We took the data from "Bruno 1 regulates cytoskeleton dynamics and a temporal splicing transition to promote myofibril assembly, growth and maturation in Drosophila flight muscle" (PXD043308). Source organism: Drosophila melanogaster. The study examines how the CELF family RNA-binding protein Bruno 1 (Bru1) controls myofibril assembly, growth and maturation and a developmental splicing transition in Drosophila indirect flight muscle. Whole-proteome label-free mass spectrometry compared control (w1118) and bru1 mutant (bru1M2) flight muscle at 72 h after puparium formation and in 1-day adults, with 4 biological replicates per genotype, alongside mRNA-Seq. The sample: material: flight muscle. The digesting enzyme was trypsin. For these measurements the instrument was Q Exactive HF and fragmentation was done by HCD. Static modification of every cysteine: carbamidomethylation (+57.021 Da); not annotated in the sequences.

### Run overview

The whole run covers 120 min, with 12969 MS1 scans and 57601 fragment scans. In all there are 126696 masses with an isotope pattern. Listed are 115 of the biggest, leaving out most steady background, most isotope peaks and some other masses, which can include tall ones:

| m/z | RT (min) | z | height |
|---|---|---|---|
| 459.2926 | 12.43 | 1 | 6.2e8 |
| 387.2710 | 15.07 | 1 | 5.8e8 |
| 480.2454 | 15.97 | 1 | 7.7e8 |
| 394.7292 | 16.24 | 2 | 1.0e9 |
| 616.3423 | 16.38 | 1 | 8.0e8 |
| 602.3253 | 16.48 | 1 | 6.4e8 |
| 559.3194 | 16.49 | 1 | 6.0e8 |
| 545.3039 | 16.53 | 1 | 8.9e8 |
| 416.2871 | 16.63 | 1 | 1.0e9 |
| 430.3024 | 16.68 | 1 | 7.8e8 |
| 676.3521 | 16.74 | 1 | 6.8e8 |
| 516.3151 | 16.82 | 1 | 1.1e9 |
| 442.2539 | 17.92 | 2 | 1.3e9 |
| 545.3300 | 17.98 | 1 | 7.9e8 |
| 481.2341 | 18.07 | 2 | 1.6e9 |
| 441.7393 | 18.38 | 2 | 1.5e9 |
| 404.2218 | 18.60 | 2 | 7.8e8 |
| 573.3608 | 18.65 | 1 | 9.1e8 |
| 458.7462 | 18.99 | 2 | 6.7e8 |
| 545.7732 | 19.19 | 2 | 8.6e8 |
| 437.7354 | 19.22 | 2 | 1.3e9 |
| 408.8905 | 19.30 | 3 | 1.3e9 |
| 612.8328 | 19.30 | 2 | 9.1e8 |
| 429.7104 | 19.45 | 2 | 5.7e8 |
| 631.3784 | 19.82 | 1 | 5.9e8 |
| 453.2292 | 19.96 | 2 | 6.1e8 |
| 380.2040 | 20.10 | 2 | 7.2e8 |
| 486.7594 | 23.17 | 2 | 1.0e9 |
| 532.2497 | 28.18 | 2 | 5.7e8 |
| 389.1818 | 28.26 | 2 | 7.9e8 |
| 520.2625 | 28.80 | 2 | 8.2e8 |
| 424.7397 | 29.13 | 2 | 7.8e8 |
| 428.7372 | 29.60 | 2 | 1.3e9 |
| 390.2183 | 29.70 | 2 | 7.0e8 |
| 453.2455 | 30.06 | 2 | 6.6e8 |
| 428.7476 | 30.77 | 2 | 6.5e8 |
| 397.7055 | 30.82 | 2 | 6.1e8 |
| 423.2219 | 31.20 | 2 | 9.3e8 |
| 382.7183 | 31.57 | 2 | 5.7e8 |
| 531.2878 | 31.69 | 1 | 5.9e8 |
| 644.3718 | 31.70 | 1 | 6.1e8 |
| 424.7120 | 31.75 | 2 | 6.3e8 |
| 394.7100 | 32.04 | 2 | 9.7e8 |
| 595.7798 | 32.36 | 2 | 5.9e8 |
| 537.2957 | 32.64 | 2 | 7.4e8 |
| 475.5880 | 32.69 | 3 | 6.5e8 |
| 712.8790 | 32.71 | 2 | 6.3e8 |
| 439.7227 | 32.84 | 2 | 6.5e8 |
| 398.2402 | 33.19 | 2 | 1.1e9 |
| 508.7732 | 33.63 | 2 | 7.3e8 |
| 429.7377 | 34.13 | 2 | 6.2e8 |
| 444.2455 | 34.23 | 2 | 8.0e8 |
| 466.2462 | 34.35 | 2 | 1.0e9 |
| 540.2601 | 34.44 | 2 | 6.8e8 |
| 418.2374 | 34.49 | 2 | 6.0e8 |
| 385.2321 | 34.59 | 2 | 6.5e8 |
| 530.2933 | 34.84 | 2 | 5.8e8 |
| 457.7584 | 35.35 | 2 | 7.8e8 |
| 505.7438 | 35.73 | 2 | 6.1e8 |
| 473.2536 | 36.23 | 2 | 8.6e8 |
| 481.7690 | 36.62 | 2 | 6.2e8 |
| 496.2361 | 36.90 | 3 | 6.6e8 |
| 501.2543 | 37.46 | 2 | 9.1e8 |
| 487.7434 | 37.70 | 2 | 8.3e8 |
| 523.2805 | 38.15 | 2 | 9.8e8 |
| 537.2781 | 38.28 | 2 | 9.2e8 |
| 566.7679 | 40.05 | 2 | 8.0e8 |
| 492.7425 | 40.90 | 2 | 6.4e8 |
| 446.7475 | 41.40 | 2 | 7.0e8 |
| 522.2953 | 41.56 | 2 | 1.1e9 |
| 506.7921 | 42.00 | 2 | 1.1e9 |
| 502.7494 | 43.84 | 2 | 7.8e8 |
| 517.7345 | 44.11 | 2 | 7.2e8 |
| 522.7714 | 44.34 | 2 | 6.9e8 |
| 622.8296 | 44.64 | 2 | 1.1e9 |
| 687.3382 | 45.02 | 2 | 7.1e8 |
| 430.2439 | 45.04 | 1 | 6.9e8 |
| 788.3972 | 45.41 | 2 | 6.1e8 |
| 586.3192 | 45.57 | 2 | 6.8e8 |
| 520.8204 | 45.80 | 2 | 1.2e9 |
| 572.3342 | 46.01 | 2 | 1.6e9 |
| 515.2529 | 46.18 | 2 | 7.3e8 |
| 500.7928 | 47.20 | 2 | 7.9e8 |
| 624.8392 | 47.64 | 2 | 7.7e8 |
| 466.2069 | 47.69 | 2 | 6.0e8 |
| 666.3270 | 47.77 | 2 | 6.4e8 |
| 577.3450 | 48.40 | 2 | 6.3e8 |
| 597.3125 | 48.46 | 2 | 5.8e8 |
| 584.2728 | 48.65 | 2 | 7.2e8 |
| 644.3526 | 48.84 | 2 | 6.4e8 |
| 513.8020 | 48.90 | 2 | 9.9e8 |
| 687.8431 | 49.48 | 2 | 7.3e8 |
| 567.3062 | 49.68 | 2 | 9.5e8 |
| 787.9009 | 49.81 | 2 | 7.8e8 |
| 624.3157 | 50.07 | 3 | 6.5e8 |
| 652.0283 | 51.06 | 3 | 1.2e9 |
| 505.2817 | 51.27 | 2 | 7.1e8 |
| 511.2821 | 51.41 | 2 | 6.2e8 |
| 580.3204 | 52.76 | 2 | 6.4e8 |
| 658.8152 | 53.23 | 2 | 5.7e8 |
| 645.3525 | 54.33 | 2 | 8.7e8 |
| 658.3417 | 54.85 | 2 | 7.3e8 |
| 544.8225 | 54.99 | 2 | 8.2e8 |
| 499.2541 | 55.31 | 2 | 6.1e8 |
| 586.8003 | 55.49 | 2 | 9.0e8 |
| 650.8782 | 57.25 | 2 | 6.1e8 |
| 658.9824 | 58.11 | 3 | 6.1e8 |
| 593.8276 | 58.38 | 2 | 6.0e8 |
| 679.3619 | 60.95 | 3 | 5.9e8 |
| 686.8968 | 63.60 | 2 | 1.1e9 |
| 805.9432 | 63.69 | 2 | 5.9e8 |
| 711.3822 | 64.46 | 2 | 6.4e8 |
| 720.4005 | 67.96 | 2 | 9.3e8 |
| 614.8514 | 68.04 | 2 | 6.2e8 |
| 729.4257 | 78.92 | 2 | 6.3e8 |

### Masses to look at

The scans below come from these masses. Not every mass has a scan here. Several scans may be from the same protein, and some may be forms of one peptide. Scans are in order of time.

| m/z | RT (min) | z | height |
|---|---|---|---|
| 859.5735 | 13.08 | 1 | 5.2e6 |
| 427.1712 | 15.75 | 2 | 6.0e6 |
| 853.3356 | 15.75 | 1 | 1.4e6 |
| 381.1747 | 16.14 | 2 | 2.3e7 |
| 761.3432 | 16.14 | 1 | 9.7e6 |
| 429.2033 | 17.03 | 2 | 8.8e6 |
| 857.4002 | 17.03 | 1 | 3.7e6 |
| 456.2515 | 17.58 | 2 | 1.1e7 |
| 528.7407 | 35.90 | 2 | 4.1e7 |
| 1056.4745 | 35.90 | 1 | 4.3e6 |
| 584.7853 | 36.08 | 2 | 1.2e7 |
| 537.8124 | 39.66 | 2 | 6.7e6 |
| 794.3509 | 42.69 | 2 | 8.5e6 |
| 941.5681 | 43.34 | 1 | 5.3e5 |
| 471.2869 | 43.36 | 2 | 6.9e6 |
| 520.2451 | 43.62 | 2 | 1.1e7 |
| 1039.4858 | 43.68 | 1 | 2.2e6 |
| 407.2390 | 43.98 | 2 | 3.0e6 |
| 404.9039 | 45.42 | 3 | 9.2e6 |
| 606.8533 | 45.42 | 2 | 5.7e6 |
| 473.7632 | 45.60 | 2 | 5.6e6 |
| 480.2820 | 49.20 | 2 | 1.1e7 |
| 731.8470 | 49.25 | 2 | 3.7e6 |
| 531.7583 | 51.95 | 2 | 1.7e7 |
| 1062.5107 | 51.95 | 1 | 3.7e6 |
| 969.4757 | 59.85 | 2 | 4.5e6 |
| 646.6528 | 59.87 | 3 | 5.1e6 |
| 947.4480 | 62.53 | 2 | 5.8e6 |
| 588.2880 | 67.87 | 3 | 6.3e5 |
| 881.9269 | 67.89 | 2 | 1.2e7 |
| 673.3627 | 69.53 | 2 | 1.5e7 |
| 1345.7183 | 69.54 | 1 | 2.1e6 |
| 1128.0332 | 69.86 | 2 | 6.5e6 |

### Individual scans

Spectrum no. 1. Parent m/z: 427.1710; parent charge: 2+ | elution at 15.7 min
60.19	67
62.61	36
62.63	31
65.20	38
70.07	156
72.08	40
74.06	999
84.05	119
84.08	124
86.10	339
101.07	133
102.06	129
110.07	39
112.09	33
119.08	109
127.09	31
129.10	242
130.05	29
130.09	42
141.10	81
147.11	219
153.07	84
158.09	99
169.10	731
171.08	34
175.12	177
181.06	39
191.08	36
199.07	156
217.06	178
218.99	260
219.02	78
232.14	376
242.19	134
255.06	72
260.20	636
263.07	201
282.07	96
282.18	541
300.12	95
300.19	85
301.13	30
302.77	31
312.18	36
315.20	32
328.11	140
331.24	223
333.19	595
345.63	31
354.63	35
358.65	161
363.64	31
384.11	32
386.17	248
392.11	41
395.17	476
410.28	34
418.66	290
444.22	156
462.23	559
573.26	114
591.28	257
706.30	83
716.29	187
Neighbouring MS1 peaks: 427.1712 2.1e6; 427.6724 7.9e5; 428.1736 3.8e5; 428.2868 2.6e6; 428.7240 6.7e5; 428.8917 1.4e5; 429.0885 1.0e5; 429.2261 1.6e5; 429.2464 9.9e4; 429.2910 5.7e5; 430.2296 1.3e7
Fragment matches: 175.12 [y1 +R] | 232.14 [y2 +G] | 333.19 [y3 +T] | 462.23 [y4 +E] | 591.28 [y5 +E] | 706.30 [y6 +D] | 263.07 [b2 +M[+15.9949]D] | 392.11 [b3 +E] | 158.09 [y1-NH3] | 444.22 [y4-H2O] | 573.26 [y5-H2O] | 199.07 [b2-CH4SO] | 328.11 [b3-CH4SO] | 395.17 [parent-CH4SO++] | 418.66 [parent-NH3++] | 74.06 [imm(T)] | 84.05 [imm(E-H2O)] | 102.06 [imm(E)] | 112.09 [imm(R-NH3)]
Proposed sequence: M[+15.9949]DEETGR
Certainty: 99%
Alternatives: n/a

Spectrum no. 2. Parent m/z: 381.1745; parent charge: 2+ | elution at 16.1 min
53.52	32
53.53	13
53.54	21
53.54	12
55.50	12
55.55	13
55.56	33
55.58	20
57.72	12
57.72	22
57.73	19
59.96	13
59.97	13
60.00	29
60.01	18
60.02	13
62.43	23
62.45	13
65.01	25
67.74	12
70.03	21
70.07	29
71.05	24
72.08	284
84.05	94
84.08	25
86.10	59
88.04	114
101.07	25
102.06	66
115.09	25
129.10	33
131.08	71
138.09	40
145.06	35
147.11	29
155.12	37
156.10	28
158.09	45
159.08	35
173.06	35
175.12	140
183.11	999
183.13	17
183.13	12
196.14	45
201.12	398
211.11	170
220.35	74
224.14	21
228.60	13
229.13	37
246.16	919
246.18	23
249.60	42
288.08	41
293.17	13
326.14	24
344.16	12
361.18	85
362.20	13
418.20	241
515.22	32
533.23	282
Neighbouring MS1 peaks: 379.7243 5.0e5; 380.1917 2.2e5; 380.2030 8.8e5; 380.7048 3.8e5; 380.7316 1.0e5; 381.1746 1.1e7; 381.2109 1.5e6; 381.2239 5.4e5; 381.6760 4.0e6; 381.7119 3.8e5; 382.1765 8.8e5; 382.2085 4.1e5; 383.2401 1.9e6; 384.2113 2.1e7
Fragment matches: 175.12 [y1 +R] | 246.16 [y2 +A] | 361.18 [y3 +D] | 418.20 [y4 +G] | 533.23 [y5 +D] | 158.09 [y1-NH3] | 229.13 [y2-NH3] | 344.16 [y3-NH3] | 515.22 [y5-H2O] | 211.11 [b2-H2O] | 326.14 [b3-H2O] | 102.06 [a1] | 201.12 [a2] | 145.06 [internal DG-CO] | 173.06 [internal DG] | 288.08 [internal DGD] | 72.08 [imm(V)] | 84.05 [imm(E-H2O)] | 88.04 [imm(D)]
Proposed sequence: EVDGDAR
Certainty: 99%
Alternatives: n/a

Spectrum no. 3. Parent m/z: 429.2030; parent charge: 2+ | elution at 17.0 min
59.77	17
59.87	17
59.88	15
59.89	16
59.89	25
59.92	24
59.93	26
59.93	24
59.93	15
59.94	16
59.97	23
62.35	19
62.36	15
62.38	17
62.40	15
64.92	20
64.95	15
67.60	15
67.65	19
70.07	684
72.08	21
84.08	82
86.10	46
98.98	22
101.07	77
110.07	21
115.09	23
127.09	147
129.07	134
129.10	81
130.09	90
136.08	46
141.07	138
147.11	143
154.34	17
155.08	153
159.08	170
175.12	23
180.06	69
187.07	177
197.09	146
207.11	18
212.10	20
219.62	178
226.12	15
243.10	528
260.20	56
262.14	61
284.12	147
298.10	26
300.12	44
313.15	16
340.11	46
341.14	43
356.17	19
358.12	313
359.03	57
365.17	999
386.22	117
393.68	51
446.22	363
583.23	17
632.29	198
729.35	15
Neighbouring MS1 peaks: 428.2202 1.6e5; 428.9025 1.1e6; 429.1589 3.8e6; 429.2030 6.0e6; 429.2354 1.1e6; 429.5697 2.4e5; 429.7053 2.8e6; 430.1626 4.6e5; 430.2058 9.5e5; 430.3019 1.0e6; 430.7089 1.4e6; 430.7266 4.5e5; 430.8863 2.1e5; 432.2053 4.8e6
Fragment matches: 147.11 [y1 +K] | 262.14 [y2 +D] | 446.22 [y4 +PS] | 632.29 [y6 +GE] | 729.35 [y7 +P] | 365.17 [y7++] | 393.68 [y8++ +G] | 129.07 [b2 +AG] | 226.12 [b3 +P] | 129.10 [y1-H2O] | 130.09 [y1-NH3] | 356.17 [y7-H2O++] | 101.07 [a2] | 127.09 [internal GP-CO] | 155.08 [internal GP] | 159.08 [internal GE-CO] | 187.07 [internal GE] | 212.10 [internal GPG] | 284.12 [internal PGE] | 300.12 [internal PSD] | 341.14 [internal GPGE] | 583.23 [internal PGEPSD] | 70.07 [imm(P)] | 84.08 [imm(K-NH3)]
Proposed sequence: AGPGEPSDK
Certainty: 99%
Alternatives: n/a

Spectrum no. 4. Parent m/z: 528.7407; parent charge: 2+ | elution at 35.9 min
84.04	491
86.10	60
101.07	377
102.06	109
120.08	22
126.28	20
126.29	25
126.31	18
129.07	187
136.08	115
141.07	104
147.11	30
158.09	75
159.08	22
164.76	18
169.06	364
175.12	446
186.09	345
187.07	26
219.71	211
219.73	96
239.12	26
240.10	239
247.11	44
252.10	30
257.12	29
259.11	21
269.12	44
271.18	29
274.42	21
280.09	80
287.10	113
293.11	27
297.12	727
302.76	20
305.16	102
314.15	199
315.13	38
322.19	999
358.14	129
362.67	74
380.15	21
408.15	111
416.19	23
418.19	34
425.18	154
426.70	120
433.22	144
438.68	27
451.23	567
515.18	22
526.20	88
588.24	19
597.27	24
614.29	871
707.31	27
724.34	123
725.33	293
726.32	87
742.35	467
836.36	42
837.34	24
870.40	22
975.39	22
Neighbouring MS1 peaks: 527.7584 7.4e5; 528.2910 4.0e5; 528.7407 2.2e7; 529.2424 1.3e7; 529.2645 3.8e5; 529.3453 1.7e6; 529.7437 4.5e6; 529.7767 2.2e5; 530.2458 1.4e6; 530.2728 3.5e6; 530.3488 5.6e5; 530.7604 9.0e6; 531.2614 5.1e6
Fragment matches: 175.12 [y1 +R] | 322.19 [y2 +F] | 451.23 [y3 +E] | 614.29 [y4 +Y] | 742.35 [y5 +Q] | 187.07 [b2 +EG] | 315.13 [b3 +Q] | 158.09 [y1-NH3] | 305.16 [y2-NH3] | 433.22 [y3-H2O] | 597.27 [y4-NH3] | 724.34 [y5-H2O] | 725.33 [y5-NH3] | 362.67 [y5-H2O++] | 426.70 [y6-H2O++] | 169.06 [b2-H2O] | 297.12 [b3-H2O] | 425.18 [b4-H2O] | 588.24 [b5-H2O] | 102.06 [a1] | 159.08 [a2] | 186.09 [internal GQ] | 257.12 [internal QQ] | 293.11 [internal YE] | 314.15 [internal GQQ] | 84.04 [imm(E-H2O)] | 101.07 [imm(Q)] | 120.08 [imm(F)] | 136.08 [imm(Y)]
Proposed sequence: EGQQYEFR
Certainty: 99%
Alternatives: n/a

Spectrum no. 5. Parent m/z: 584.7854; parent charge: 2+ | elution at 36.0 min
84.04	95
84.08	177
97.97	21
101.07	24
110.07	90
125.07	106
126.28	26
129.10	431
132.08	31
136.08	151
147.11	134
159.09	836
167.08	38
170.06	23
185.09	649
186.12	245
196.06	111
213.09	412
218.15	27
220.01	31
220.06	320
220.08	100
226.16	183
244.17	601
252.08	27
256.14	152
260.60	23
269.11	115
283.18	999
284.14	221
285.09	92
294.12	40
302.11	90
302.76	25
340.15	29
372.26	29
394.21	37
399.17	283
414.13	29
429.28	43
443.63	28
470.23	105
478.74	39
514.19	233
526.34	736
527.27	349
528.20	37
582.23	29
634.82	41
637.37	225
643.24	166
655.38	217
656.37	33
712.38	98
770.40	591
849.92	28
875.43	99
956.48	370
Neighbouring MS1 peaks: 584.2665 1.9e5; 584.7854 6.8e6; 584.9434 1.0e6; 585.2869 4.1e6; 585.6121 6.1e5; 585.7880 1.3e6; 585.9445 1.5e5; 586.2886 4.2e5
Fragment matches: 147.11 [y1 +K] | 244.17 [y2 +P] | 372.26 [y3 +K] | 429.28 [y4 +G] | 526.34 [y5 +P] | 655.38 [y6 +E] | 770.40 [y7 +D] | 956.48 [y8 +W] | 478.74 [y8++] | 527.27 [y9++ +P] | 213.09 [b2 +DP] | 399.17 [b3 +W] | 514.19 [b4 +D] | 643.24 [b5 +E] | 129.10 [y1-H2O] | 226.16 [y2-H2O] | 637.37 [y6-H2O] | 470.23 [y8-NH3++] | 185.09 [a2] | 186.12 [internal GK] | 256.14 [internal PW-CO] | 283.18 [internal PGK] | 284.14 [internal PW] | 302.11 [internal WD] | 528.20 [internal PWDE] | 84.04 [imm(E-H2O)] | 84.08 [imm(K-NH3)] | 159.09 [imm(W)]
Proposed sequence: DPWDEPGKPK
Certainty: 99%
Alternatives: n/a

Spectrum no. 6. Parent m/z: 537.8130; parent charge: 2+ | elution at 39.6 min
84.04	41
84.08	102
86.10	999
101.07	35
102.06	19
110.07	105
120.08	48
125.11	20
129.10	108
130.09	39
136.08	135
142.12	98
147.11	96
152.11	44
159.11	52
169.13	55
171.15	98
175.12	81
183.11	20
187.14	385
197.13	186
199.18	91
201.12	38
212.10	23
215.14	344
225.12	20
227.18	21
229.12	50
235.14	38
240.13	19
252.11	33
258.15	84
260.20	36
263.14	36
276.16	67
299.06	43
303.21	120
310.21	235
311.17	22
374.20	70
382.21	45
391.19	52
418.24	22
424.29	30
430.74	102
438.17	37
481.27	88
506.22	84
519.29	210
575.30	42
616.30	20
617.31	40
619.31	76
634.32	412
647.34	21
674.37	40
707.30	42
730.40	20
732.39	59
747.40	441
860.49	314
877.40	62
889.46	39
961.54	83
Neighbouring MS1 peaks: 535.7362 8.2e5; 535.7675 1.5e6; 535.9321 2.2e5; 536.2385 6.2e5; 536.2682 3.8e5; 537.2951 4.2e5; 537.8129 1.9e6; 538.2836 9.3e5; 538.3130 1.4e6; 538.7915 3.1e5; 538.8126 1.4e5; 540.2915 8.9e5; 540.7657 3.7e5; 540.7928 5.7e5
Fragment matches: 147.11 [y1 +K] | 303.21 [y2 +R] | 418.24 [y3 +D] | 519.29 [y4 +T] | 634.32 [y5 +D] | 747.40 [y6 +L] | 374.20 [y6++] | 860.49 [y7 +L] | 430.74 [y7++] | 481.27 [y8++ +T] | 215.14 [b2 +LT] | 129.10 [y1-H2O] | 130.09 [y1-NH3] | 616.30 [y5-H2O] | 197.13 [b2-H2O] | 310.21 [b3-H2O] | 187.14 [a2] | 199.18 [internal LL-CO] | 201.12 [internal LD-CO] | 227.18 [internal LL] | 229.12 [internal LD] | 84.08 [imm(K-NH3)] | 86.10 [imm(L/I)]
Proposed sequence: LTLLDTDRK
Certainty: 99%
Alternatives: n/a

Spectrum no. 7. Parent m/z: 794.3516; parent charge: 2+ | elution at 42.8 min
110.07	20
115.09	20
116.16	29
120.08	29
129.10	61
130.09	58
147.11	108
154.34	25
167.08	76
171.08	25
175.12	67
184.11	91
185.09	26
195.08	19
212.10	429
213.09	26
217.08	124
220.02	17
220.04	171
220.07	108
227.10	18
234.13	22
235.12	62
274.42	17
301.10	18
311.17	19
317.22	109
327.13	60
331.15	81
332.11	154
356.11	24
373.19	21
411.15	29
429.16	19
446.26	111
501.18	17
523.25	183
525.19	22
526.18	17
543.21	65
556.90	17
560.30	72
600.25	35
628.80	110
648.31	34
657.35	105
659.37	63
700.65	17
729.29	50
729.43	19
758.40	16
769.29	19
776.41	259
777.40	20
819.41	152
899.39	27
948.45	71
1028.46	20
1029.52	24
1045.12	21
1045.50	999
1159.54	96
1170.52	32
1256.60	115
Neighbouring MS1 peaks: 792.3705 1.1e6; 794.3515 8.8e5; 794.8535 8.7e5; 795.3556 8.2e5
Fragment matches: 147.11 [y1 +K] | 317.22 [y3 +GL] | 446.26 [y4 +E] | 659.37 [y6 +NV] | 819.41 [y7 +C] | 948.45 [y8 +E] | 1045.50 [y9 +P] | 523.25 [y9++] | 1159.54 [y10 +N] | 1256.60 [y11 +P] | 628.80 [y11++] | 217.08 [b2 +TD] | 332.11 [b3 +D] | 429.16 [b4 +P] | 543.21 [b5 +N] | 769.29 [b7 +PE] | 129.10 [y1-H2O] | 130.09 [y1-NH3] | 1028.46 [y9-NH3] | 411.15 [b4-H2O] | 525.19 [b5-H2O] | 526.18 [b5-NH3] | 184.11 [internal PN-CO] | 185.09 [internal DP-CO] | 212.10 [internal PN] | 213.09 [internal DP] | 227.10 [internal PE] | 327.13 [internal DPN] | 501.18 [internal NPEC] | 600.25 [internal PECNV] | 729.29 [internal PECNVE]
Proposed sequence: TDDPNPECNVEGLK
Certainty: 98%
Alternatives: n/a

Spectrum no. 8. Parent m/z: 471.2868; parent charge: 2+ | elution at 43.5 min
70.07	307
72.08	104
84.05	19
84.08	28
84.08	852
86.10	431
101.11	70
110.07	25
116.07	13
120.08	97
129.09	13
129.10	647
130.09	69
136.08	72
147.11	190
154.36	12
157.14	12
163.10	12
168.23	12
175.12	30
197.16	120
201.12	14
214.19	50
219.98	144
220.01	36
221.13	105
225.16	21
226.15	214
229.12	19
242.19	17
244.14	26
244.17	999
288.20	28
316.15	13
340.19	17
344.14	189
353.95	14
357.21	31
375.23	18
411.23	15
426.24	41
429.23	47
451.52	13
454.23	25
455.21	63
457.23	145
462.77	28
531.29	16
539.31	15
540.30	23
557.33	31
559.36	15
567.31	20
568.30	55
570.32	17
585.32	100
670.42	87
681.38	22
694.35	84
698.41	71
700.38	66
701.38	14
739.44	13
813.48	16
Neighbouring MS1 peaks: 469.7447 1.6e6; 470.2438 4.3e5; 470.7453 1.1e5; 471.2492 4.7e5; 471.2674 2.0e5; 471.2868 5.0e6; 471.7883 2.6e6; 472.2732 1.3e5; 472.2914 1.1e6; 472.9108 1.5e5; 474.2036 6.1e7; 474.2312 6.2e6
Fragment matches: 147.11 [y1 +K] | 244.17 [y2 +P] | 700.38 [y6] | 813.48 [y7 +I] | 242.19 [b2 +KI] | 357.21 [b3 +D] | 585.32 [b5 +DL] | 698.41 [b6 +I] | 129.10 [y1-H2O] | 130.09 [y1-NH3] | 226.15 [y2-H2O] | 225.16 [b2-NH3] | 340.19 [b3-NH3] | 454.23 [b4-H2O] | 455.21 [b4-NH3] | 567.31 [b5-H2O] | 568.30 [b5-NH3] | 681.38 [b6-NH3] | 101.11 [a1] | 214.19 [a2] | 557.33 [a5] | 670.42 [a6] | 462.77 [parent-NH3++] | 201.12 [internal ID-CO] | 229.12 [internal ID] | 344.14 [internal IDD] | 457.23 [internal IDDL] | 70.07 [imm(P)] | 84.08 [imm(K-NH3)] | 86.10 [imm(L/I)]
Proposed sequence: KIDDLIPK
Certainty: 99%
Alternatives: n/a

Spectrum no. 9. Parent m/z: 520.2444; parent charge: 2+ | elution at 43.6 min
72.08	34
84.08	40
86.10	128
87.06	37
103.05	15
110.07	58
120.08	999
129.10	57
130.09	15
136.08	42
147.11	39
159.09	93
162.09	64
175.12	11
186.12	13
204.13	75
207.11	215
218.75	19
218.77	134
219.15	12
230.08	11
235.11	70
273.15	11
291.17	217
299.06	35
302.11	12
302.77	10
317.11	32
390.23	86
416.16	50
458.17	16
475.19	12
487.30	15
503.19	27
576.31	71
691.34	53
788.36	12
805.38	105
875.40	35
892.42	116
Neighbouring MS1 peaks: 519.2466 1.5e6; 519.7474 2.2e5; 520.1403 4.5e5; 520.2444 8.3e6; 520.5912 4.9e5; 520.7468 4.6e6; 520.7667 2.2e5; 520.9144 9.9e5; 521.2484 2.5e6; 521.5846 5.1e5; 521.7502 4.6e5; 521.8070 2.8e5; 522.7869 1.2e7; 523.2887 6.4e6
Fragment matches: 147.11 [y1 +K] | 204.13 [y2 +G] | 291.17 [y3 +S] | 390.23 [y4 +V] | 576.31 [y5 +W] | 691.34 [y6 +D] | 805.38 [y7 +N] | 892.42 [y8 +S] | 235.11 [b2 +FS] | 129.10 [y1-H2O] | 130.09 [y1-NH3] | 186.12 [y2-H2O] | 273.15 [y3-H2O] | 788.36 [y7-NH3] | 207.11 [a2] | 230.08 [internal ND] | 302.11 [internal DW] | 317.11 [internal SND] | 416.16 [internal NDW] | 503.19 [internal SNDW] | 72.08 [imm(V)] | 84.08 [imm(K-NH3)] | 87.06 [imm(N)] | 120.08 [imm(F)] | 159.09 [imm(W)]
Proposed sequence: FSNDWVSGK
Certainty: 99%
Alternatives: n/a

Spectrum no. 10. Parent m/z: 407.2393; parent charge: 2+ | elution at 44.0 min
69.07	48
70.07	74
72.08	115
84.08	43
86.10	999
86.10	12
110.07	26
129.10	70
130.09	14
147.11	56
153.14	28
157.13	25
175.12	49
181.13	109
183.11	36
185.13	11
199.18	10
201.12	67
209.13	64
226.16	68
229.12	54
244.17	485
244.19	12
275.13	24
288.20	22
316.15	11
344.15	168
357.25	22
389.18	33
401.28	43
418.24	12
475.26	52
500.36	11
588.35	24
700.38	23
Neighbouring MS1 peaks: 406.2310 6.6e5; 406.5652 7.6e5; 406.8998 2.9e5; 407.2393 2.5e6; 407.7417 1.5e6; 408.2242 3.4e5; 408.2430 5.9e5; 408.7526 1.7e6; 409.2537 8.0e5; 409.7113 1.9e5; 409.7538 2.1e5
Against scan 8, this peptide measures about 128.10 Da lighter. The peaks in common include scan 8's y1, y2 and y6. Moved by the same mass: scan 8's b3 to 229.12 (b2 here).
Fragment matches: 147.11 [y1 +K] | 244.17 [y2 +P] | 357.25 [y3 +I] | 700.38 [y6 +DDL] | 229.12 [b2 +ID] | 344.15 [b3 +D] | 129.10 [y1-H2O] | 130.09 [y1-NH3] | 226.16 [y2-H2O] | 201.12 [a2] | 316.15 [a3] | 70.07 [imm(P)] | 84.08 [imm(K-NH3)] | 86.10 [imm(L/I)]
Proposed sequence: IDDLIPK
Certainty: 99%
Alternatives: n/a

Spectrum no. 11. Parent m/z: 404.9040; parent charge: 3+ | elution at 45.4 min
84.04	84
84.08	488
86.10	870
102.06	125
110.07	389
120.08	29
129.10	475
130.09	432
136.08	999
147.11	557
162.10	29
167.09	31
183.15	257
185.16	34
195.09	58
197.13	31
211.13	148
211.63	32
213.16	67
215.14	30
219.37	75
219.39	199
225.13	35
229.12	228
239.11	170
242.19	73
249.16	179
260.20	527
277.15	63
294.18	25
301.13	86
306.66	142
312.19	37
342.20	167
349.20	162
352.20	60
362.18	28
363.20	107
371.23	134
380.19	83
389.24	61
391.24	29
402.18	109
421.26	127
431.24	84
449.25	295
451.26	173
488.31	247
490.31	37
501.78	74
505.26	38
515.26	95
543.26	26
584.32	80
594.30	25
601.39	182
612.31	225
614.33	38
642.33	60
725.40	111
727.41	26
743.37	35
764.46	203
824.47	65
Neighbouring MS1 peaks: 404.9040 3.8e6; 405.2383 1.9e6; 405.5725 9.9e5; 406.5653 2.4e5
Fragment matches: 147.11 [y1 +K] | 260.20 [y2 +I] | 389.24 [y3 +E] | 488.31 [y4 +V] | 601.39 [y5 +I] | 764.46 [y6 +Y] | 451.26 [y7++ +H] | 501.78 [y8++ +T] | 312.19 [b3 +PIT] | 449.25 [b4 +H] | 225.13 [b4++] | 612.31 [b5 +Y] | 306.66 [b5++] | 725.40 [b6 +I] | 363.20 [b6++] | 824.47 [b7 +V] | 129.10 [y1-H2O] | 130.09 [y1-NH3] | 242.19 [y2-H2O] | 371.23 [y3-H2O] | 294.18 [b3-H2O] | 431.24 [b4-H2O] | 594.30 [b5-H2O] | 183.15 [a2] | 421.26 [a4] | 584.32 [a5] | 185.16 [internal IV-CO] | 197.13 [internal IT-H2O] | 213.16 [internal IV] | 215.14 [internal IT] | 229.12 [internal VE] | 239.11 [internal TH] | 249.16 [internal YI-CO] | 277.15 [internal YI] | 301.13 [internal HY] | 342.20 [internal IVE] | 352.20 [internal ITH] | 402.18 [internal THY] | 505.26 [internal YIVE] | 515.26 [internal ITHY] | 84.04 [imm(E-H2O)] | 84.08 [imm(K-NH3)] | 86.10 [imm(L/I)] | 102.06 [imm(E)] | 110.07 [imm(H)] | 136.08 [imm(Y)]
Proposed sequence: PITHYIVEIK
Certainty: 99%
Alternatives: n/a

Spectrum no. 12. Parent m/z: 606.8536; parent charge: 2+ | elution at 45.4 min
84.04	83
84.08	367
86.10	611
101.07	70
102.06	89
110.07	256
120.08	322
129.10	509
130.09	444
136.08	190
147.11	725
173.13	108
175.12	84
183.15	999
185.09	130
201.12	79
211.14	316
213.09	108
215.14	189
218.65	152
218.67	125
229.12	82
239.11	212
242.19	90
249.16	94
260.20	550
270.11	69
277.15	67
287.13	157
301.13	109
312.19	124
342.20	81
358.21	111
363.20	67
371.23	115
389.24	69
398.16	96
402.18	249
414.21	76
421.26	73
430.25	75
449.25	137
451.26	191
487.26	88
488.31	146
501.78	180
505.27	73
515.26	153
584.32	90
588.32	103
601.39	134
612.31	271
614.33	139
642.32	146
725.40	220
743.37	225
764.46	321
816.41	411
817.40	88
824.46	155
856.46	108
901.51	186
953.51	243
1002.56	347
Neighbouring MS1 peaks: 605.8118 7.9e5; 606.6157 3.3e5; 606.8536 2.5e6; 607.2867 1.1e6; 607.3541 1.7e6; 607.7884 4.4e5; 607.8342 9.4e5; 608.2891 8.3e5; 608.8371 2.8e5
Same neutral mass as scan 11, at another charge and at about the same time. Recurring here: scan 11's y1, y2, y3, y4, y5, y6, y7++ and y8++.
Fragment matches: 147.11 [y1 +K] | 260.20 [y2 +I] | 389.24 [y3 +E] | 488.31 [y4 +V] | 601.39 [y5 +I] | 764.46 [y6 +Y] | 901.51 [y7 +H] | 451.26 [y7++] | 1002.56 [y8 +T] | 501.78 [y8++] | 211.14 [b2 +PI] | 312.19 [b3 +T] | 449.25 [b4 +H] | 612.31 [b5 +Y] | 725.40 [b6 +I] | 363.20 [b6++] | 824.46 [b7 +V] | 953.51 [b8 +E] | 129.10 [y1-H2O] | 130.09 [y1-NH3] | 242.19 [y2-H2O] | 371.23 [y3-H2O] | 183.15 [a2] | 421.26 [a4] | 584.32 [a5] | 201.12 [internal VE-CO] | 215.14 [internal IT] | 229.12 [internal VE] | 239.11 [internal TH] | 249.16 [internal YI-CO] | 277.15 [internal YI] | 301.13 [internal HY] | 342.20 [internal IVE] | 402.18 [internal THY] | 414.21 [internal HYI] | 505.27 [internal YIVE] | 515.26 [internal ITHY] | 84.04 [imm(E-H2O)] | 84.08 [imm(K-NH3)] | 86.10 [imm(L/I)] | 102.06 [imm(E)] | 110.07 [imm(H)] | 136.08 [imm(Y)]
Proposed sequence: PITHYIVEIK
Certainty: 99%
Alternatives: n/a

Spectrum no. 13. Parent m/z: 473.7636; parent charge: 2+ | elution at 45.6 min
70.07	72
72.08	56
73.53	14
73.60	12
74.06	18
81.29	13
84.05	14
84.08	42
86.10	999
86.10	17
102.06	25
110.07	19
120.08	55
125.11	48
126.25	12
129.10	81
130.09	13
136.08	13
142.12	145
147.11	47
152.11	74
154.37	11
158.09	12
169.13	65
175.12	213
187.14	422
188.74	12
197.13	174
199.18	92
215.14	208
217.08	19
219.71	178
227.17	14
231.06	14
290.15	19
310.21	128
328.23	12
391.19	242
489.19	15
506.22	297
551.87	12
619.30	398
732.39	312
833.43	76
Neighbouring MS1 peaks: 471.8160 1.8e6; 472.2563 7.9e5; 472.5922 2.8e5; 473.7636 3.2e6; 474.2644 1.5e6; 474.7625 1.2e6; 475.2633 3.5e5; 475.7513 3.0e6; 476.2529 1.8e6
Against scan 6, the neutral mass is about 128.10 Da lighter. Shared peaks include scan 6's b2. Shifted by that mass: that scan's y2 to 175.12 (y1 here), y3 to 290.15 (y2 here), y4 to 391.19 (y3 here), y5 to 506.22 (y4 here), y6 to 619.30 (y5 here).
Fragment matches: 175.12 [y1 +R] | 290.15 [y2 +D] | 391.19 [y3 +T] | 506.22 [y4 +D] | 619.30 [y5 +L] | 732.39 [y6 +L] | 833.43 [y7 +T] | 215.14 [b2 +LT] | 328.23 [b3 +L] | 158.09 [y1-NH3] | 489.19 [y4-NH3] | 197.13 [b2-H2O] | 310.21 [b3-H2O] | 187.14 [a2] | 199.18 [internal LL-CO] | 217.08 [internal DT] | 227.17 [internal LL] | 74.06 [imm(T)] | 86.10 [imm(L/I)]
Proposed sequence: LTLLDTDR
Certainty: 99%
Alternatives: n/a

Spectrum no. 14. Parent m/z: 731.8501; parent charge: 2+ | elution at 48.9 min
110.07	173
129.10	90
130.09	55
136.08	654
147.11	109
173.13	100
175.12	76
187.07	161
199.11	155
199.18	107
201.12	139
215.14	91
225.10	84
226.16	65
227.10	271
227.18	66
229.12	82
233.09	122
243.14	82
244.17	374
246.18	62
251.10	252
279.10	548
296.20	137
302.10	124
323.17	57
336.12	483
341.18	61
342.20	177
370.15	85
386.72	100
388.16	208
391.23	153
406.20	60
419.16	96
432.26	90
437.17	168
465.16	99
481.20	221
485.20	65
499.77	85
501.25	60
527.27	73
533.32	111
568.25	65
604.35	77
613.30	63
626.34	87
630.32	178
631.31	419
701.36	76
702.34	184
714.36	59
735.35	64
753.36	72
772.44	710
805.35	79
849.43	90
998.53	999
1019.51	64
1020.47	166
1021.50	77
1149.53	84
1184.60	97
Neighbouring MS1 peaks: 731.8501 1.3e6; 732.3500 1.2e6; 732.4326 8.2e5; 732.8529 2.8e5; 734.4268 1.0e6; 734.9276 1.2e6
Fragment matches: 147.11 [y1 +K] | 246.18 [y2 +V] | 432.26 [y3 +W] | 533.32 [y4 +T] | 604.35 [y5 +A] | 772.44 [y7 +PA] | 386.72 [y7++] | 998.53 [y9 +PE] | 499.77 [y9++] | 1184.60 [y11 +GE] | 279.10 [b2 +YD] | 336.12 [b3 +G] | 465.16 [b4 +E] | 129.10 [y1-H2O] | 130.09 [y1-NH3] | 251.10 [a2] | 437.17 [a4] | 187.07 [internal GE] | 199.11 [internal EP-CO] | 227.10 [internal EP] | 302.10 [internal DGE] | 341.18 [internal PAAT] | 527.27 [internal PAATW] | 136.08 [imm(Y)]
Proposed sequence: YDGEPEPAATWVK
Certainty: 99%
Alternatives: n/a

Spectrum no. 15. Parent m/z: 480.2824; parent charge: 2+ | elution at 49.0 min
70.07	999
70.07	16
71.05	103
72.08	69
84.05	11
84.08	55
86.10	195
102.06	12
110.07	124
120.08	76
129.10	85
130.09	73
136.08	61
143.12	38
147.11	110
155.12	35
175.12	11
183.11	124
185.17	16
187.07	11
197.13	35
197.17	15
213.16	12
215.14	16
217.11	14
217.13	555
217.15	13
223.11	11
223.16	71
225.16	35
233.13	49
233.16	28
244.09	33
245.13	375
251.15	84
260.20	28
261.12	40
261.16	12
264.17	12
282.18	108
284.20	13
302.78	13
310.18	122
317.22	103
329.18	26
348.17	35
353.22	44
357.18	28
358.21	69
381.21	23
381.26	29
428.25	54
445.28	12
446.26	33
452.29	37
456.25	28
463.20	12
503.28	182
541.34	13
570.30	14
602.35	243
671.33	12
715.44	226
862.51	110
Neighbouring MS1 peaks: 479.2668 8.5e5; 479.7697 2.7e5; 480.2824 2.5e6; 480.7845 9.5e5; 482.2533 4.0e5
Fragment matches: 147.11 [y1 +K] | 260.20 [y2 +L] | 317.22 [y3 +G] | 446.26 [y4 +E] | 503.28 [y5 +G] | 602.35 [y6 +V] | 715.44 [y7 +I] | 862.51 [y8 +F] | 245.13 [b2 +PF] | 358.21 [b3 +I] | 129.10 [y1-H2O] | 130.09 [y1-NH3] | 428.25 [y4-H2O] | 217.13 [a2] | 185.17 [internal IV-CO] | 187.07 [internal GE] | 213.16 [internal IV] | 233.16 [internal FI-CO] | 244.09 [internal GEG] | 261.16 [internal FI] | 357.18 [internal GEGL] | 70.07 [imm(P)] | 72.08 [imm(V)] | 84.05 [imm(E-H2O)] | 84.08 [imm(K-NH3)] | 86.10 [imm(L/I)] | 102.06 [imm(E)] | 120.08 [imm(F)]
Proposed sequence: PFIVGEGLK
Certainty: 99%
Alternatives: n/a

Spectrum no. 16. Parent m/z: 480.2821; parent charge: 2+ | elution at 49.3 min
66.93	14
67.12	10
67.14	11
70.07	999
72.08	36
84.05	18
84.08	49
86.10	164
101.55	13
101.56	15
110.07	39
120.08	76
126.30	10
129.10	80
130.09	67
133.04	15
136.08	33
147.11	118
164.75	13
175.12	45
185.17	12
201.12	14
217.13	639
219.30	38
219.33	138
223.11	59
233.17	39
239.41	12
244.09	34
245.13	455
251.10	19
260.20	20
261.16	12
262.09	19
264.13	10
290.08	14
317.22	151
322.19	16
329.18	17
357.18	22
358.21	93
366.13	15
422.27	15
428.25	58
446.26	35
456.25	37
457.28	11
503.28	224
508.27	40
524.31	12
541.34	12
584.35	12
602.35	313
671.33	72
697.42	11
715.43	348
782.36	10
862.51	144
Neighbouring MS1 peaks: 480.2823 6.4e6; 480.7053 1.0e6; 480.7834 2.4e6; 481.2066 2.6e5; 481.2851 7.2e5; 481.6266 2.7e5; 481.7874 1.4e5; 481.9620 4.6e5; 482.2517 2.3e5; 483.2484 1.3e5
Same precursor as scan 15 and at about the same time. The peaks in common include scan 15's y1, y2, y3, y4, y5, y6, y7 and y8.
Fragment matches: 147.11 [y1 +K] | 260.20 [y2 +L] | 317.22 [y3 +G] | 446.26 [y4 +E] | 503.28 [y5 +G] | 602.35 [y6 +V] | 715.43 [y7 +I] | 862.51 [y8 +F] | 245.13 [b2 +PF] | 358.21 [b3 +I] | 457.28 [b4 +V] | 129.10 [y1-H2O] | 130.09 [y1-NH3] | 428.25 [y4-H2O] | 697.42 [y7-H2O] | 217.13 [a2] | 233.17 [internal FI-CO] | 244.09 [internal GEG] | 261.16 [internal FI] | 357.18 [internal GEGL] | 70.07 [imm(P)] | 72.08 [imm(V)] | 84.05 [imm(E-H2O)] | 84.08 [imm(K-NH3)] | 86.10 [imm(L/I)] | 120.08 [imm(F)]
Proposed sequence: PFIVGEGLK
Certainty: 99%
Alternatives: n/a

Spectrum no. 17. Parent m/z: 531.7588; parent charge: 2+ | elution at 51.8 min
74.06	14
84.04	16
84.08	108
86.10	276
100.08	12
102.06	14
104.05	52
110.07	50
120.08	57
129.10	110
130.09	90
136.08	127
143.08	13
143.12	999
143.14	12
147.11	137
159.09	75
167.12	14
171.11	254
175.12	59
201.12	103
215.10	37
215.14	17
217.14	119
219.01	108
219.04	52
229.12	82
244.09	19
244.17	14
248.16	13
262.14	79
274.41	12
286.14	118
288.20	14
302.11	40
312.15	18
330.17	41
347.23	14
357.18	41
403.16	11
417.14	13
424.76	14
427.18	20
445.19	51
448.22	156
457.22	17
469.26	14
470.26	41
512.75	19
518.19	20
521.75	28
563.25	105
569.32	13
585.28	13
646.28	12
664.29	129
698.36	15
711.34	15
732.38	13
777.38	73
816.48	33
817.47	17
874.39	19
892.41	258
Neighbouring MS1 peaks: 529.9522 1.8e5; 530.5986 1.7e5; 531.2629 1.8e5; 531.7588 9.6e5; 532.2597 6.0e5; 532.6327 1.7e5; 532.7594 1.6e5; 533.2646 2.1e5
Fragment matches: 147.11 [y1 +K] | 262.14 [y2 +D] | 448.22 [y3 +W] | 563.25 [y4 +D] | 664.29 [y5 +T] | 777.38 [y6 +L] | 892.41 [y7 +D] | 171.11 [b2 +AV] | 286.14 [b3 +D] | 129.10 [y1-H2O] | 130.09 [y1-NH3] | 646.28 [y5-H2O] | 874.39 [y7-H2O] | 143.12 [a2] | 201.12 [internal DL-CO] | 215.10 [internal VD] | 215.14 [internal LT] | 229.12 [internal DL] | 302.11 [internal DW] | 312.15 [internal DLT-H2O] | 330.17 [internal DLT] | 403.16 [internal TDW] | 417.14 [internal DWD] | 445.19 [internal DLTD] | 518.19 [internal TDWD] | 74.06 [imm(T)] | 84.08 [imm(K-NH3)] | 86.10 [imm(L/I)] | 159.09 [imm(W)]
Proposed sequence: AVDLTDWDK
Certainty: 99%
Alternatives: n/a

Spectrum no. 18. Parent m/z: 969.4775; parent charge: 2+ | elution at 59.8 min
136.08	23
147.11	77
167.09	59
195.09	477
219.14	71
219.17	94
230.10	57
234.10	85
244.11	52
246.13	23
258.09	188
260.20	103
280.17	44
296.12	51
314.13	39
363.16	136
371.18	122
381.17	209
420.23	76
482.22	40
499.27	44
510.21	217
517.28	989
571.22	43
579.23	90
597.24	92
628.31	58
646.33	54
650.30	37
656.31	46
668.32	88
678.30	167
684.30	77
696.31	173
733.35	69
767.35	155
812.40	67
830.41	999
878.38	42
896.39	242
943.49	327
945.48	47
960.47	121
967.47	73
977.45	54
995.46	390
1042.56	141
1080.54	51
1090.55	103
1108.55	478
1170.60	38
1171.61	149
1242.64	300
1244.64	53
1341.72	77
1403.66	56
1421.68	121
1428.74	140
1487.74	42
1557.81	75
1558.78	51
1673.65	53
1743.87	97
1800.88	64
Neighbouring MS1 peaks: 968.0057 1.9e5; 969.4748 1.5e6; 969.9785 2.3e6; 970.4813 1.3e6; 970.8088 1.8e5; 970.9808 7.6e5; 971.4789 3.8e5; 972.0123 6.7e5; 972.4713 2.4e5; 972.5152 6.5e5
Fragment matches: 147.11 [y1 +K] | 260.20 [y2 +L] | 420.23 [y3 +C] | 517.28 [y4 +P] | 646.33 [y5 +E] | 733.35 [y6 +S] | 830.41 [y7 +P] | 943.49 [y8 +L] | 1042.56 [y9 +V] | 1171.61 [y10 +E] | 1242.64 [y11 +A] | 1341.72 [y12 +V] | 1428.74 [y13 +S] | 1557.81 [y14 +E] | 1743.87 [y15 +W] | 1800.88 [y16 +G] | 195.09 [b2 +HG] | 381.17 [b3 +W] | 510.21 [b4 +E] | 597.24 [b5 +S] | 696.31 [b6 +V] | 767.35 [b7 +A] | 896.39 [b8 +E] | 995.46 [b9 +V] | 1108.55 [b10 +L] | 1421.68 [b13 +PSE] | 499.27 [y4-H2O] | 628.31 [y5-H2O] | 812.40 [y7-H2O] | 363.16 [b3-H2O] | 579.23 [b5-H2O] | 678.30 [b6-H2O] | 878.38 [b8-H2O] | 977.45 [b9-H2O] | 1090.55 [b10-H2O] | 1403.66 [b13-H2O] | 167.09 [a2] | 482.22 [a4] | 668.32 [a6] | 967.47 [a9] | 1080.54 [a10] | 960.47 [parent-H2O++] | 230.10 [internal PC-CO] | 244.11 [internal GW] | 258.09 [internal PC] | 296.12 [internal PSE-H2O] | 314.13 [internal PSE] | 371.18 [internal PCL] | 571.22 [internal PSEPC] | 684.30 [internal PSEPCL]
Proposed sequence: HGWESVAEVLPSEPCLK
Certainty: 99%
Alternatives: n/a

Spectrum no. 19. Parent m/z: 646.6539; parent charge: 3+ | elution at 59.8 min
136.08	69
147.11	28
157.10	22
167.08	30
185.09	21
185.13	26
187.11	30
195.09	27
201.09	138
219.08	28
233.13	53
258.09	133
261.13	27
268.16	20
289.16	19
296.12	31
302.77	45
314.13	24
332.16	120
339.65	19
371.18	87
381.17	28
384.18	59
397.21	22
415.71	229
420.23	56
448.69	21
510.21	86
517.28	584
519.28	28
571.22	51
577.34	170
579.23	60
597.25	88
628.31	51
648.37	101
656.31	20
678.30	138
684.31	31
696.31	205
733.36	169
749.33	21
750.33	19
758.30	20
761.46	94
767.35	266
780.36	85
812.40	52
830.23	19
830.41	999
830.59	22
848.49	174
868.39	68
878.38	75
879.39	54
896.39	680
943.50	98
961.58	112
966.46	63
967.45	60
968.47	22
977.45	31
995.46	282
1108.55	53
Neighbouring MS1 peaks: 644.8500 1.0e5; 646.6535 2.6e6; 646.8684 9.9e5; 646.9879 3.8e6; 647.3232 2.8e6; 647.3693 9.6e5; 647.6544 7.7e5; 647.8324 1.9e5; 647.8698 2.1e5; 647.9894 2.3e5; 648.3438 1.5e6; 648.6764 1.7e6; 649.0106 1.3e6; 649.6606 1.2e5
Same neutral mass as scan 18, at another charge and at about the same time. The peaks in common include scan 18's b9, b10, y1, y3, y4, y6, y7 and y8.
Fragment matches: 147.11 [y1 +K] | 420.23 [y3 +CL] | 517.28 [y4 +P] | 733.36 [y6 +SE] | 830.41 [y7 +P] | 415.71 [y7++] | 943.50 [y8 +L] | 195.09 [b2 +HG] | 381.17 [b3 +W] | 510.21 [b4 +E] | 597.25 [b5 +S] | 696.31 [b6 +V] | 767.35 [b7 +A] | 384.18 [b7++] | 896.39 [b8 +E] | 448.69 [b8++] | 995.46 [b9 +V] | 1108.55 [b10 +L] | 628.31 [y5-H2O] | 812.40 [y7-H2O] | 579.23 [b5-H2O] | 678.30 [b6-H2O] | 339.65 [b6-H2O++] | 749.33 [b7-H2O] | 878.38 [b8-H2O] | 977.45 [b9-H2O] | 868.39 [a8] | 157.10 [internal PS-CO] | 167.08 [internal PS-H2O] | 185.09 [internal PS] | 187.11 [internal SV] | 201.09 [internal AE] | 258.09 [internal PC] | 296.12 [internal PSE-H2O] | 314.13 [internal PSE] | 371.18 [internal PCL] | 571.22 [internal PSEPC] | 684.31 [internal PSEPCL]
Proposed sequence: HGWESVAEVLPSEPCLK
Certainty: 99%
Alternatives: n/a
Probable second peptide in the scan: LAM[+15.9949]LSLAPSFVK/2 at m/z 646.87, with 185.13 [b2] | 332.16 [b3] | 577.34 [y5] | 648.37 [y6] | 761.46 [y7] | 848.49 [y8]

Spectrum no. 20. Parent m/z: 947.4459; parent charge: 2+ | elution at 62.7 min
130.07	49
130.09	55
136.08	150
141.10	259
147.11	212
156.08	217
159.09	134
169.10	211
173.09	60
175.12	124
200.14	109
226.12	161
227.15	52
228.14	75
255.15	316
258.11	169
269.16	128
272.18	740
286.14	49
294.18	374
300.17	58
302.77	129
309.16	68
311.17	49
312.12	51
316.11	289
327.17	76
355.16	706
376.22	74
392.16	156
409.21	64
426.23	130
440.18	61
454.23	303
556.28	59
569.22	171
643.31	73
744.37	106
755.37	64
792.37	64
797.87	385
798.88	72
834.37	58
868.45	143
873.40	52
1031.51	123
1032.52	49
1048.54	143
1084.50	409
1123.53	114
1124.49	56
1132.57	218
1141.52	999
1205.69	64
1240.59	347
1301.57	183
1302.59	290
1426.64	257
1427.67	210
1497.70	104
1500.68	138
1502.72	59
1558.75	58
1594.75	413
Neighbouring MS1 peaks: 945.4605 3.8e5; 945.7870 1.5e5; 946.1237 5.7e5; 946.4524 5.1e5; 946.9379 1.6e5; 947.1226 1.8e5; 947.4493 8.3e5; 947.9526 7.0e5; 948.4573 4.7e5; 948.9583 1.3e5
Fragment matches: 147.11 [y1 +K] | 294.18 [y2 +F] | 409.21 [y3 +D] | 556.28 [y4 +F] | 643.31 [y5 +S] | 744.37 [y6 +T] | 873.40 [y7 +E] | 1084.50 [y9 +PN] | 1141.52 [y10 +G] | 1240.59 [y11 +V] | 1426.64 [y13 +GE] | 1497.70 [y14 +A] | 1594.75 [y15 +P] | 797.87 [y15++] | 300.17 [b2 +WI] | 130.09 [y1-NH3] | 1124.49 [y10-NH3] | 272.18 [a2] | 141.10 [internal PA-CO] | 169.10 [internal PA] | 226.12 [internal PAG] | 258.11 [internal AGE] | 286.14 [internal GEV] | 355.16 [internal PAGE] | 454.23 [internal PAGEV] | 159.09 [imm(W)]
Proposed sequence: WIPAGEVGPNETSFDFK
Certainty: 90%
Alternatives: n/a

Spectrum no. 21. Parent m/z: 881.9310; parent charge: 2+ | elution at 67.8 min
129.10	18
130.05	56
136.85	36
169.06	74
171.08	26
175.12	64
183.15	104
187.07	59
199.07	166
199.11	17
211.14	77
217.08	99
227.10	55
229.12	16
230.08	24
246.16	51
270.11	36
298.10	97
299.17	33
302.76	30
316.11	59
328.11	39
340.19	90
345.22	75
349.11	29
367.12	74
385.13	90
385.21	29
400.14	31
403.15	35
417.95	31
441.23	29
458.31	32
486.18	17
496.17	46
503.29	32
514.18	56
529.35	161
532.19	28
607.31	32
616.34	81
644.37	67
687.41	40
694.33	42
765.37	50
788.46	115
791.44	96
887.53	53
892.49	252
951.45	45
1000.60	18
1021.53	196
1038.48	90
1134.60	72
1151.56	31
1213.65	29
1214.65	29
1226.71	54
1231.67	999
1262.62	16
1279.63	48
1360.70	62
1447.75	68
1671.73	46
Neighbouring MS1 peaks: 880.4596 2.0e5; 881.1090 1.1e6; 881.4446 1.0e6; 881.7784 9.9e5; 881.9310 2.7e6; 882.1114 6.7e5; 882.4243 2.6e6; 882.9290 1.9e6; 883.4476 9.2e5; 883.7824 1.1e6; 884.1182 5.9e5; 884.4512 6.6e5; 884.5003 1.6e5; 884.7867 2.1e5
Fragment matches: 175.12 [y1 +R] | 246.16 [y2 +A] | 345.22 [y3 +V] | 458.31 [y4 +I] | 529.35 [y5 +A] | 644.37 [y6 +D] | 791.44 [y7 +F] | 892.49 [y8 +T] | 1021.53 [y9 +E] | 1134.60 [y10 +L] | 1231.67 [y11 +P] | 616.34 [y11++] | 1360.70 [y12 +E] | 1447.75 [y13 +S] | 187.07 [b2 +EG] | 316.11 [b3 +E] | 403.15 [b4 +S] | 532.19 [b5 +E] | 1213.65 [y11-H2O] | 1214.65 [y11-NH3] | 169.06 [b2-H2O] | 298.10 [b3-H2O] | 385.13 [b4-H2O] | 514.18 [b5-H2O] | 183.15 [internal PL-CO] | 199.07 [internal ES-H2O] | 199.11 [internal EP-CO] | 211.14 [internal PL] | 217.08 [internal ES] | 227.10 [internal EP] | 340.19 [internal EPL] | 441.23 [internal PLET]
Proposed sequence: EGESEPLETFDAIVAR
Certainty: 99%
Alternatives: n/a
Probable second peptide in the scan: LDVGVQLSWASGTSNTK/2 at m/z 881.95, with 229.12 [b2] | 385.21 [b4] | 694.33 [y7] | 765.37 [y8] | 951.45 [y9] | 1038.48 [y10] | 1279.63 [y12]

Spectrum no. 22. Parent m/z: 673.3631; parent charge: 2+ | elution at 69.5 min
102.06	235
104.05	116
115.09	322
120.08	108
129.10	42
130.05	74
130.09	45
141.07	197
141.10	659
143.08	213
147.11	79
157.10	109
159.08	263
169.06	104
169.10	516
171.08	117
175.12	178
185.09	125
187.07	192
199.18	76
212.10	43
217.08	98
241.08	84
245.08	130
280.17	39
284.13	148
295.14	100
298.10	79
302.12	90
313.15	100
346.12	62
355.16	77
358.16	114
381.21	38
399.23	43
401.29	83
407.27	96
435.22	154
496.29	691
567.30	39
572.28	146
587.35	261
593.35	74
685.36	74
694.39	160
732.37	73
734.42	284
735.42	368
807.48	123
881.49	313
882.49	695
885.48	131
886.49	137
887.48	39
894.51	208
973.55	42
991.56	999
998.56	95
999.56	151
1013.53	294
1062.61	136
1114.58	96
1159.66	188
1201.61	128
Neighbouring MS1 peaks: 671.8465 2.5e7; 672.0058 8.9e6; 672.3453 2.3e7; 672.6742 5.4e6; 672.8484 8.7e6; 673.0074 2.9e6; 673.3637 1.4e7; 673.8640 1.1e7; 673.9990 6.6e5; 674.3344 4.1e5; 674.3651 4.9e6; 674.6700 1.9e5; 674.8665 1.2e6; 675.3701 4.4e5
Fragment matches: 147.11 [y1 +K] | 407.27 [y3 +FL] | 593.35 [y4 +W] | 694.39 [y5 +T] | 807.48 [y6 +L] | 894.51 [y7 +S] | 991.56 [y8 +P] | 496.29 [y8++] | 1062.61 [y9 +A] | 1159.66 [y10 +P] | 187.07 [b2 +GE] | 284.13 [b3 +P] | 355.16 [b4 +A] | 129.10 [y1-H2O] | 130.09 [y1-NH3] | 973.55 [y8-H2O] | 169.06 [b2-H2O] | 159.08 [a2] | 399.23 [internal PSLT] | 732.37 [internal PSLTWF] | 102.06 [imm(E)] | 120.08 [imm(F)]
Proposed sequence: GEPAPSLTWFLK
Certainty: 99%
Alternatives: n/a
Probable second peptide in the scan: AASTMFFGELLR/2 at m/z 671.85, with 143.08 [b2] | 175.12 [y1] | 401.29 [y3] | 587.35 [y5] | 734.42 [y6] | 881.49 [y7]

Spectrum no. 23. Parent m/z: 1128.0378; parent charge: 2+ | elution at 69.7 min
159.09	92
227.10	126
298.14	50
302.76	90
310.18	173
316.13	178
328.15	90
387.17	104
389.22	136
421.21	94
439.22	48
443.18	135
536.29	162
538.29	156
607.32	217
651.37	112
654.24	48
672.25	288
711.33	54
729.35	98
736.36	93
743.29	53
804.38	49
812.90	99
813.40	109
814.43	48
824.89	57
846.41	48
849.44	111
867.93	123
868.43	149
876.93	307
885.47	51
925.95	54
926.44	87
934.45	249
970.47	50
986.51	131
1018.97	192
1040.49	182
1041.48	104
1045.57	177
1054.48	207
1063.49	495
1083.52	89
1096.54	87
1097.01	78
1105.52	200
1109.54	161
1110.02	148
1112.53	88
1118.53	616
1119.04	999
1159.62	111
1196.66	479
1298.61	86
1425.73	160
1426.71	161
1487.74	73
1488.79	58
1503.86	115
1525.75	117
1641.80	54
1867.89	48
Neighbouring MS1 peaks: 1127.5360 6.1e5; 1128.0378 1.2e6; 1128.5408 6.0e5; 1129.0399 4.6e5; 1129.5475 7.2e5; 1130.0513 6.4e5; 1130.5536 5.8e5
Fragment matches: 310.18 [y2 +YK] | 439.22 [y3 +E] | 538.29 [y4 +V] | 651.37 [y5 +I] | 814.43 [y6 +Y] | 885.47 [y7 +A] | 986.51 [y8 +T] | 1196.66 [y10 +PI] | 1425.73 [y13 +GGD] | 1641.80 [y15 +TD] | 1867.89 [y17 +PE] | 934.45 [y17++] | 316.13 [b2 +WE] | 387.17 [b3 +A] | 421.21 [y3-H2O] | 812.90 [y15-NH3++] | 876.93 [y16-H2O++] | 925.95 [y17-NH3++] | 1118.53 [parent-H2O++] | 1119.04 [parent-NH3++] | 227.10 [internal PE] | 298.14 [internal EAP] | 328.15 [internal PET] | 443.18 [internal PETD] | 159.09 [imm(W)] | 813.40 [y15-NH3++ isotope]
Proposed sequence: WEAPETDGGDPITAYIVEYK picked at isotope +1
Certainty: 99%
Alternatives: n/a

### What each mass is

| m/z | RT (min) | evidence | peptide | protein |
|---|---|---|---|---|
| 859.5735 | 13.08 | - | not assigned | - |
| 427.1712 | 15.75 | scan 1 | M[+15.9949]DEETGR | Bent, isoform I (L0MN91) |
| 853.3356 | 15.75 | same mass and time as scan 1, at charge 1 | M[+15.9949]DEETGR | Bent, isoform I (L0MN91) |
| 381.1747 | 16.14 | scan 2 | EVDGDAR | Bent, isoform I (L0MN91) |
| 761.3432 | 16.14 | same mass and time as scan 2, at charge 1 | EVDGDAR | Bent, isoform I (L0MN91) |
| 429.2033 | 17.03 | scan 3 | AGPGEPSDK | Bent, isoform I (L0MN91) |
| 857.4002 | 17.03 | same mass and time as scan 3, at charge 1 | AGPGEPSDK | Bent, isoform I (L0MN91) |
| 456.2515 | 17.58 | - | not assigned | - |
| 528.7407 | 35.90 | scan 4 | EGQQYEFR | Bent, isoform I (L0MN91) |
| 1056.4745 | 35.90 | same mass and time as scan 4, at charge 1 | EGQQYEFR | Bent, isoform I (L0MN91) |
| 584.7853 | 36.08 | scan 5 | DPWDEPGKPK | Bent, isoform I (L0MN91) |
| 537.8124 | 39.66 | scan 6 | LTLLDTDRK | Bent, isoform I (L0MN91) |
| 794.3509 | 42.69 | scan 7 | TDDPNPECNVEGLK | Bent, isoform I (L0MN91) |
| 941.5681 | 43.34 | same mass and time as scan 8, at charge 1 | KIDDLIPK | Bent, isoform I (L0MN91) |
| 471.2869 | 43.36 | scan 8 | KIDDLIPK | Bent, isoform I (L0MN91) |
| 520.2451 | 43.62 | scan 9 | FSNDWVSGK | Bent, isoform I (L0MN91) |
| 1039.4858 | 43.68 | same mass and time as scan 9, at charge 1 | FSNDWVSGK | Bent, isoform I (L0MN91) |
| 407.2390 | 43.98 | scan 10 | IDDLIPK | Bent, isoform I (L0MN91) |
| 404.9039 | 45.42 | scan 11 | PITHYIVEIK | Bent, isoform I (L0MN91) |
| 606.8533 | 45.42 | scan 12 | PITHYIVEIK | Bent, isoform I (L0MN91) |
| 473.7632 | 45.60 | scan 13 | LTLLDTDR | Bent, isoform I (L0MN91) |
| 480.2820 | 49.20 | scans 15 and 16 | PFIVGEGLK | Bent, isoform I (L0MN91) |
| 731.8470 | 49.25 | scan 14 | YDGEPEPAATWVK | Bent, isoform I (L0MN91) |
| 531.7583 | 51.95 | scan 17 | AVDLTDWDK | Bent, isoform I (L0MN91) |
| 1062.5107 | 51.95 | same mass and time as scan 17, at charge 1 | AVDLTDWDK | Bent, isoform I (L0MN91) |
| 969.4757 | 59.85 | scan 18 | HGWESVAEVLPSEPCLK | Bent, isoform I (L0MN91) |
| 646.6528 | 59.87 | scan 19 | HGWESVAEVLPSEPCLK | Bent, isoform I (L0MN91) |
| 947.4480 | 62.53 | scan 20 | WIPAGEVGPNETSFDFK | Bent, isoform I (L0MN91) |
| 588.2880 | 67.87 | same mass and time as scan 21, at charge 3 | EGESEPLETFDAIVAR | Bent, isoform I (L0MN91) |
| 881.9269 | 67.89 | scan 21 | EGESEPLETFDAIVAR | Bent, isoform I (L0MN91) |
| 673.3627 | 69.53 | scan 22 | GEPAPSLTWFLK | Bent, isoform I (L0MN91) |
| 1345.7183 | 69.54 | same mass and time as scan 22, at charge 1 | GEPAPSLTWFLK | Bent, isoform I (L0MN91) |
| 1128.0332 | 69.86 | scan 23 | WEAPETDGGDPITAYIVEYK picked at isotope +1 | Bent, isoform I (L0MN91) |

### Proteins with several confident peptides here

- Scans 1, 2, 3, 4, 5, 6, 7, 8, 9, 10, 11, 12, 13, 14, 15, 16, 17, 18, 19, 20, 21, 22 and 23: 20 peptides of Bent, isoform I (bt, L0MN91). These scans cover residues 2078-2102, 2131-2149, 2156-2175, 2178-2193, 2202-2209, 2216-2224, 2237-2245, 2261-2273, 2372-2395, 2413-2428, 2464-2473, 2486-2499, 3161-3172 and 3193-3201 of its 8866 residues.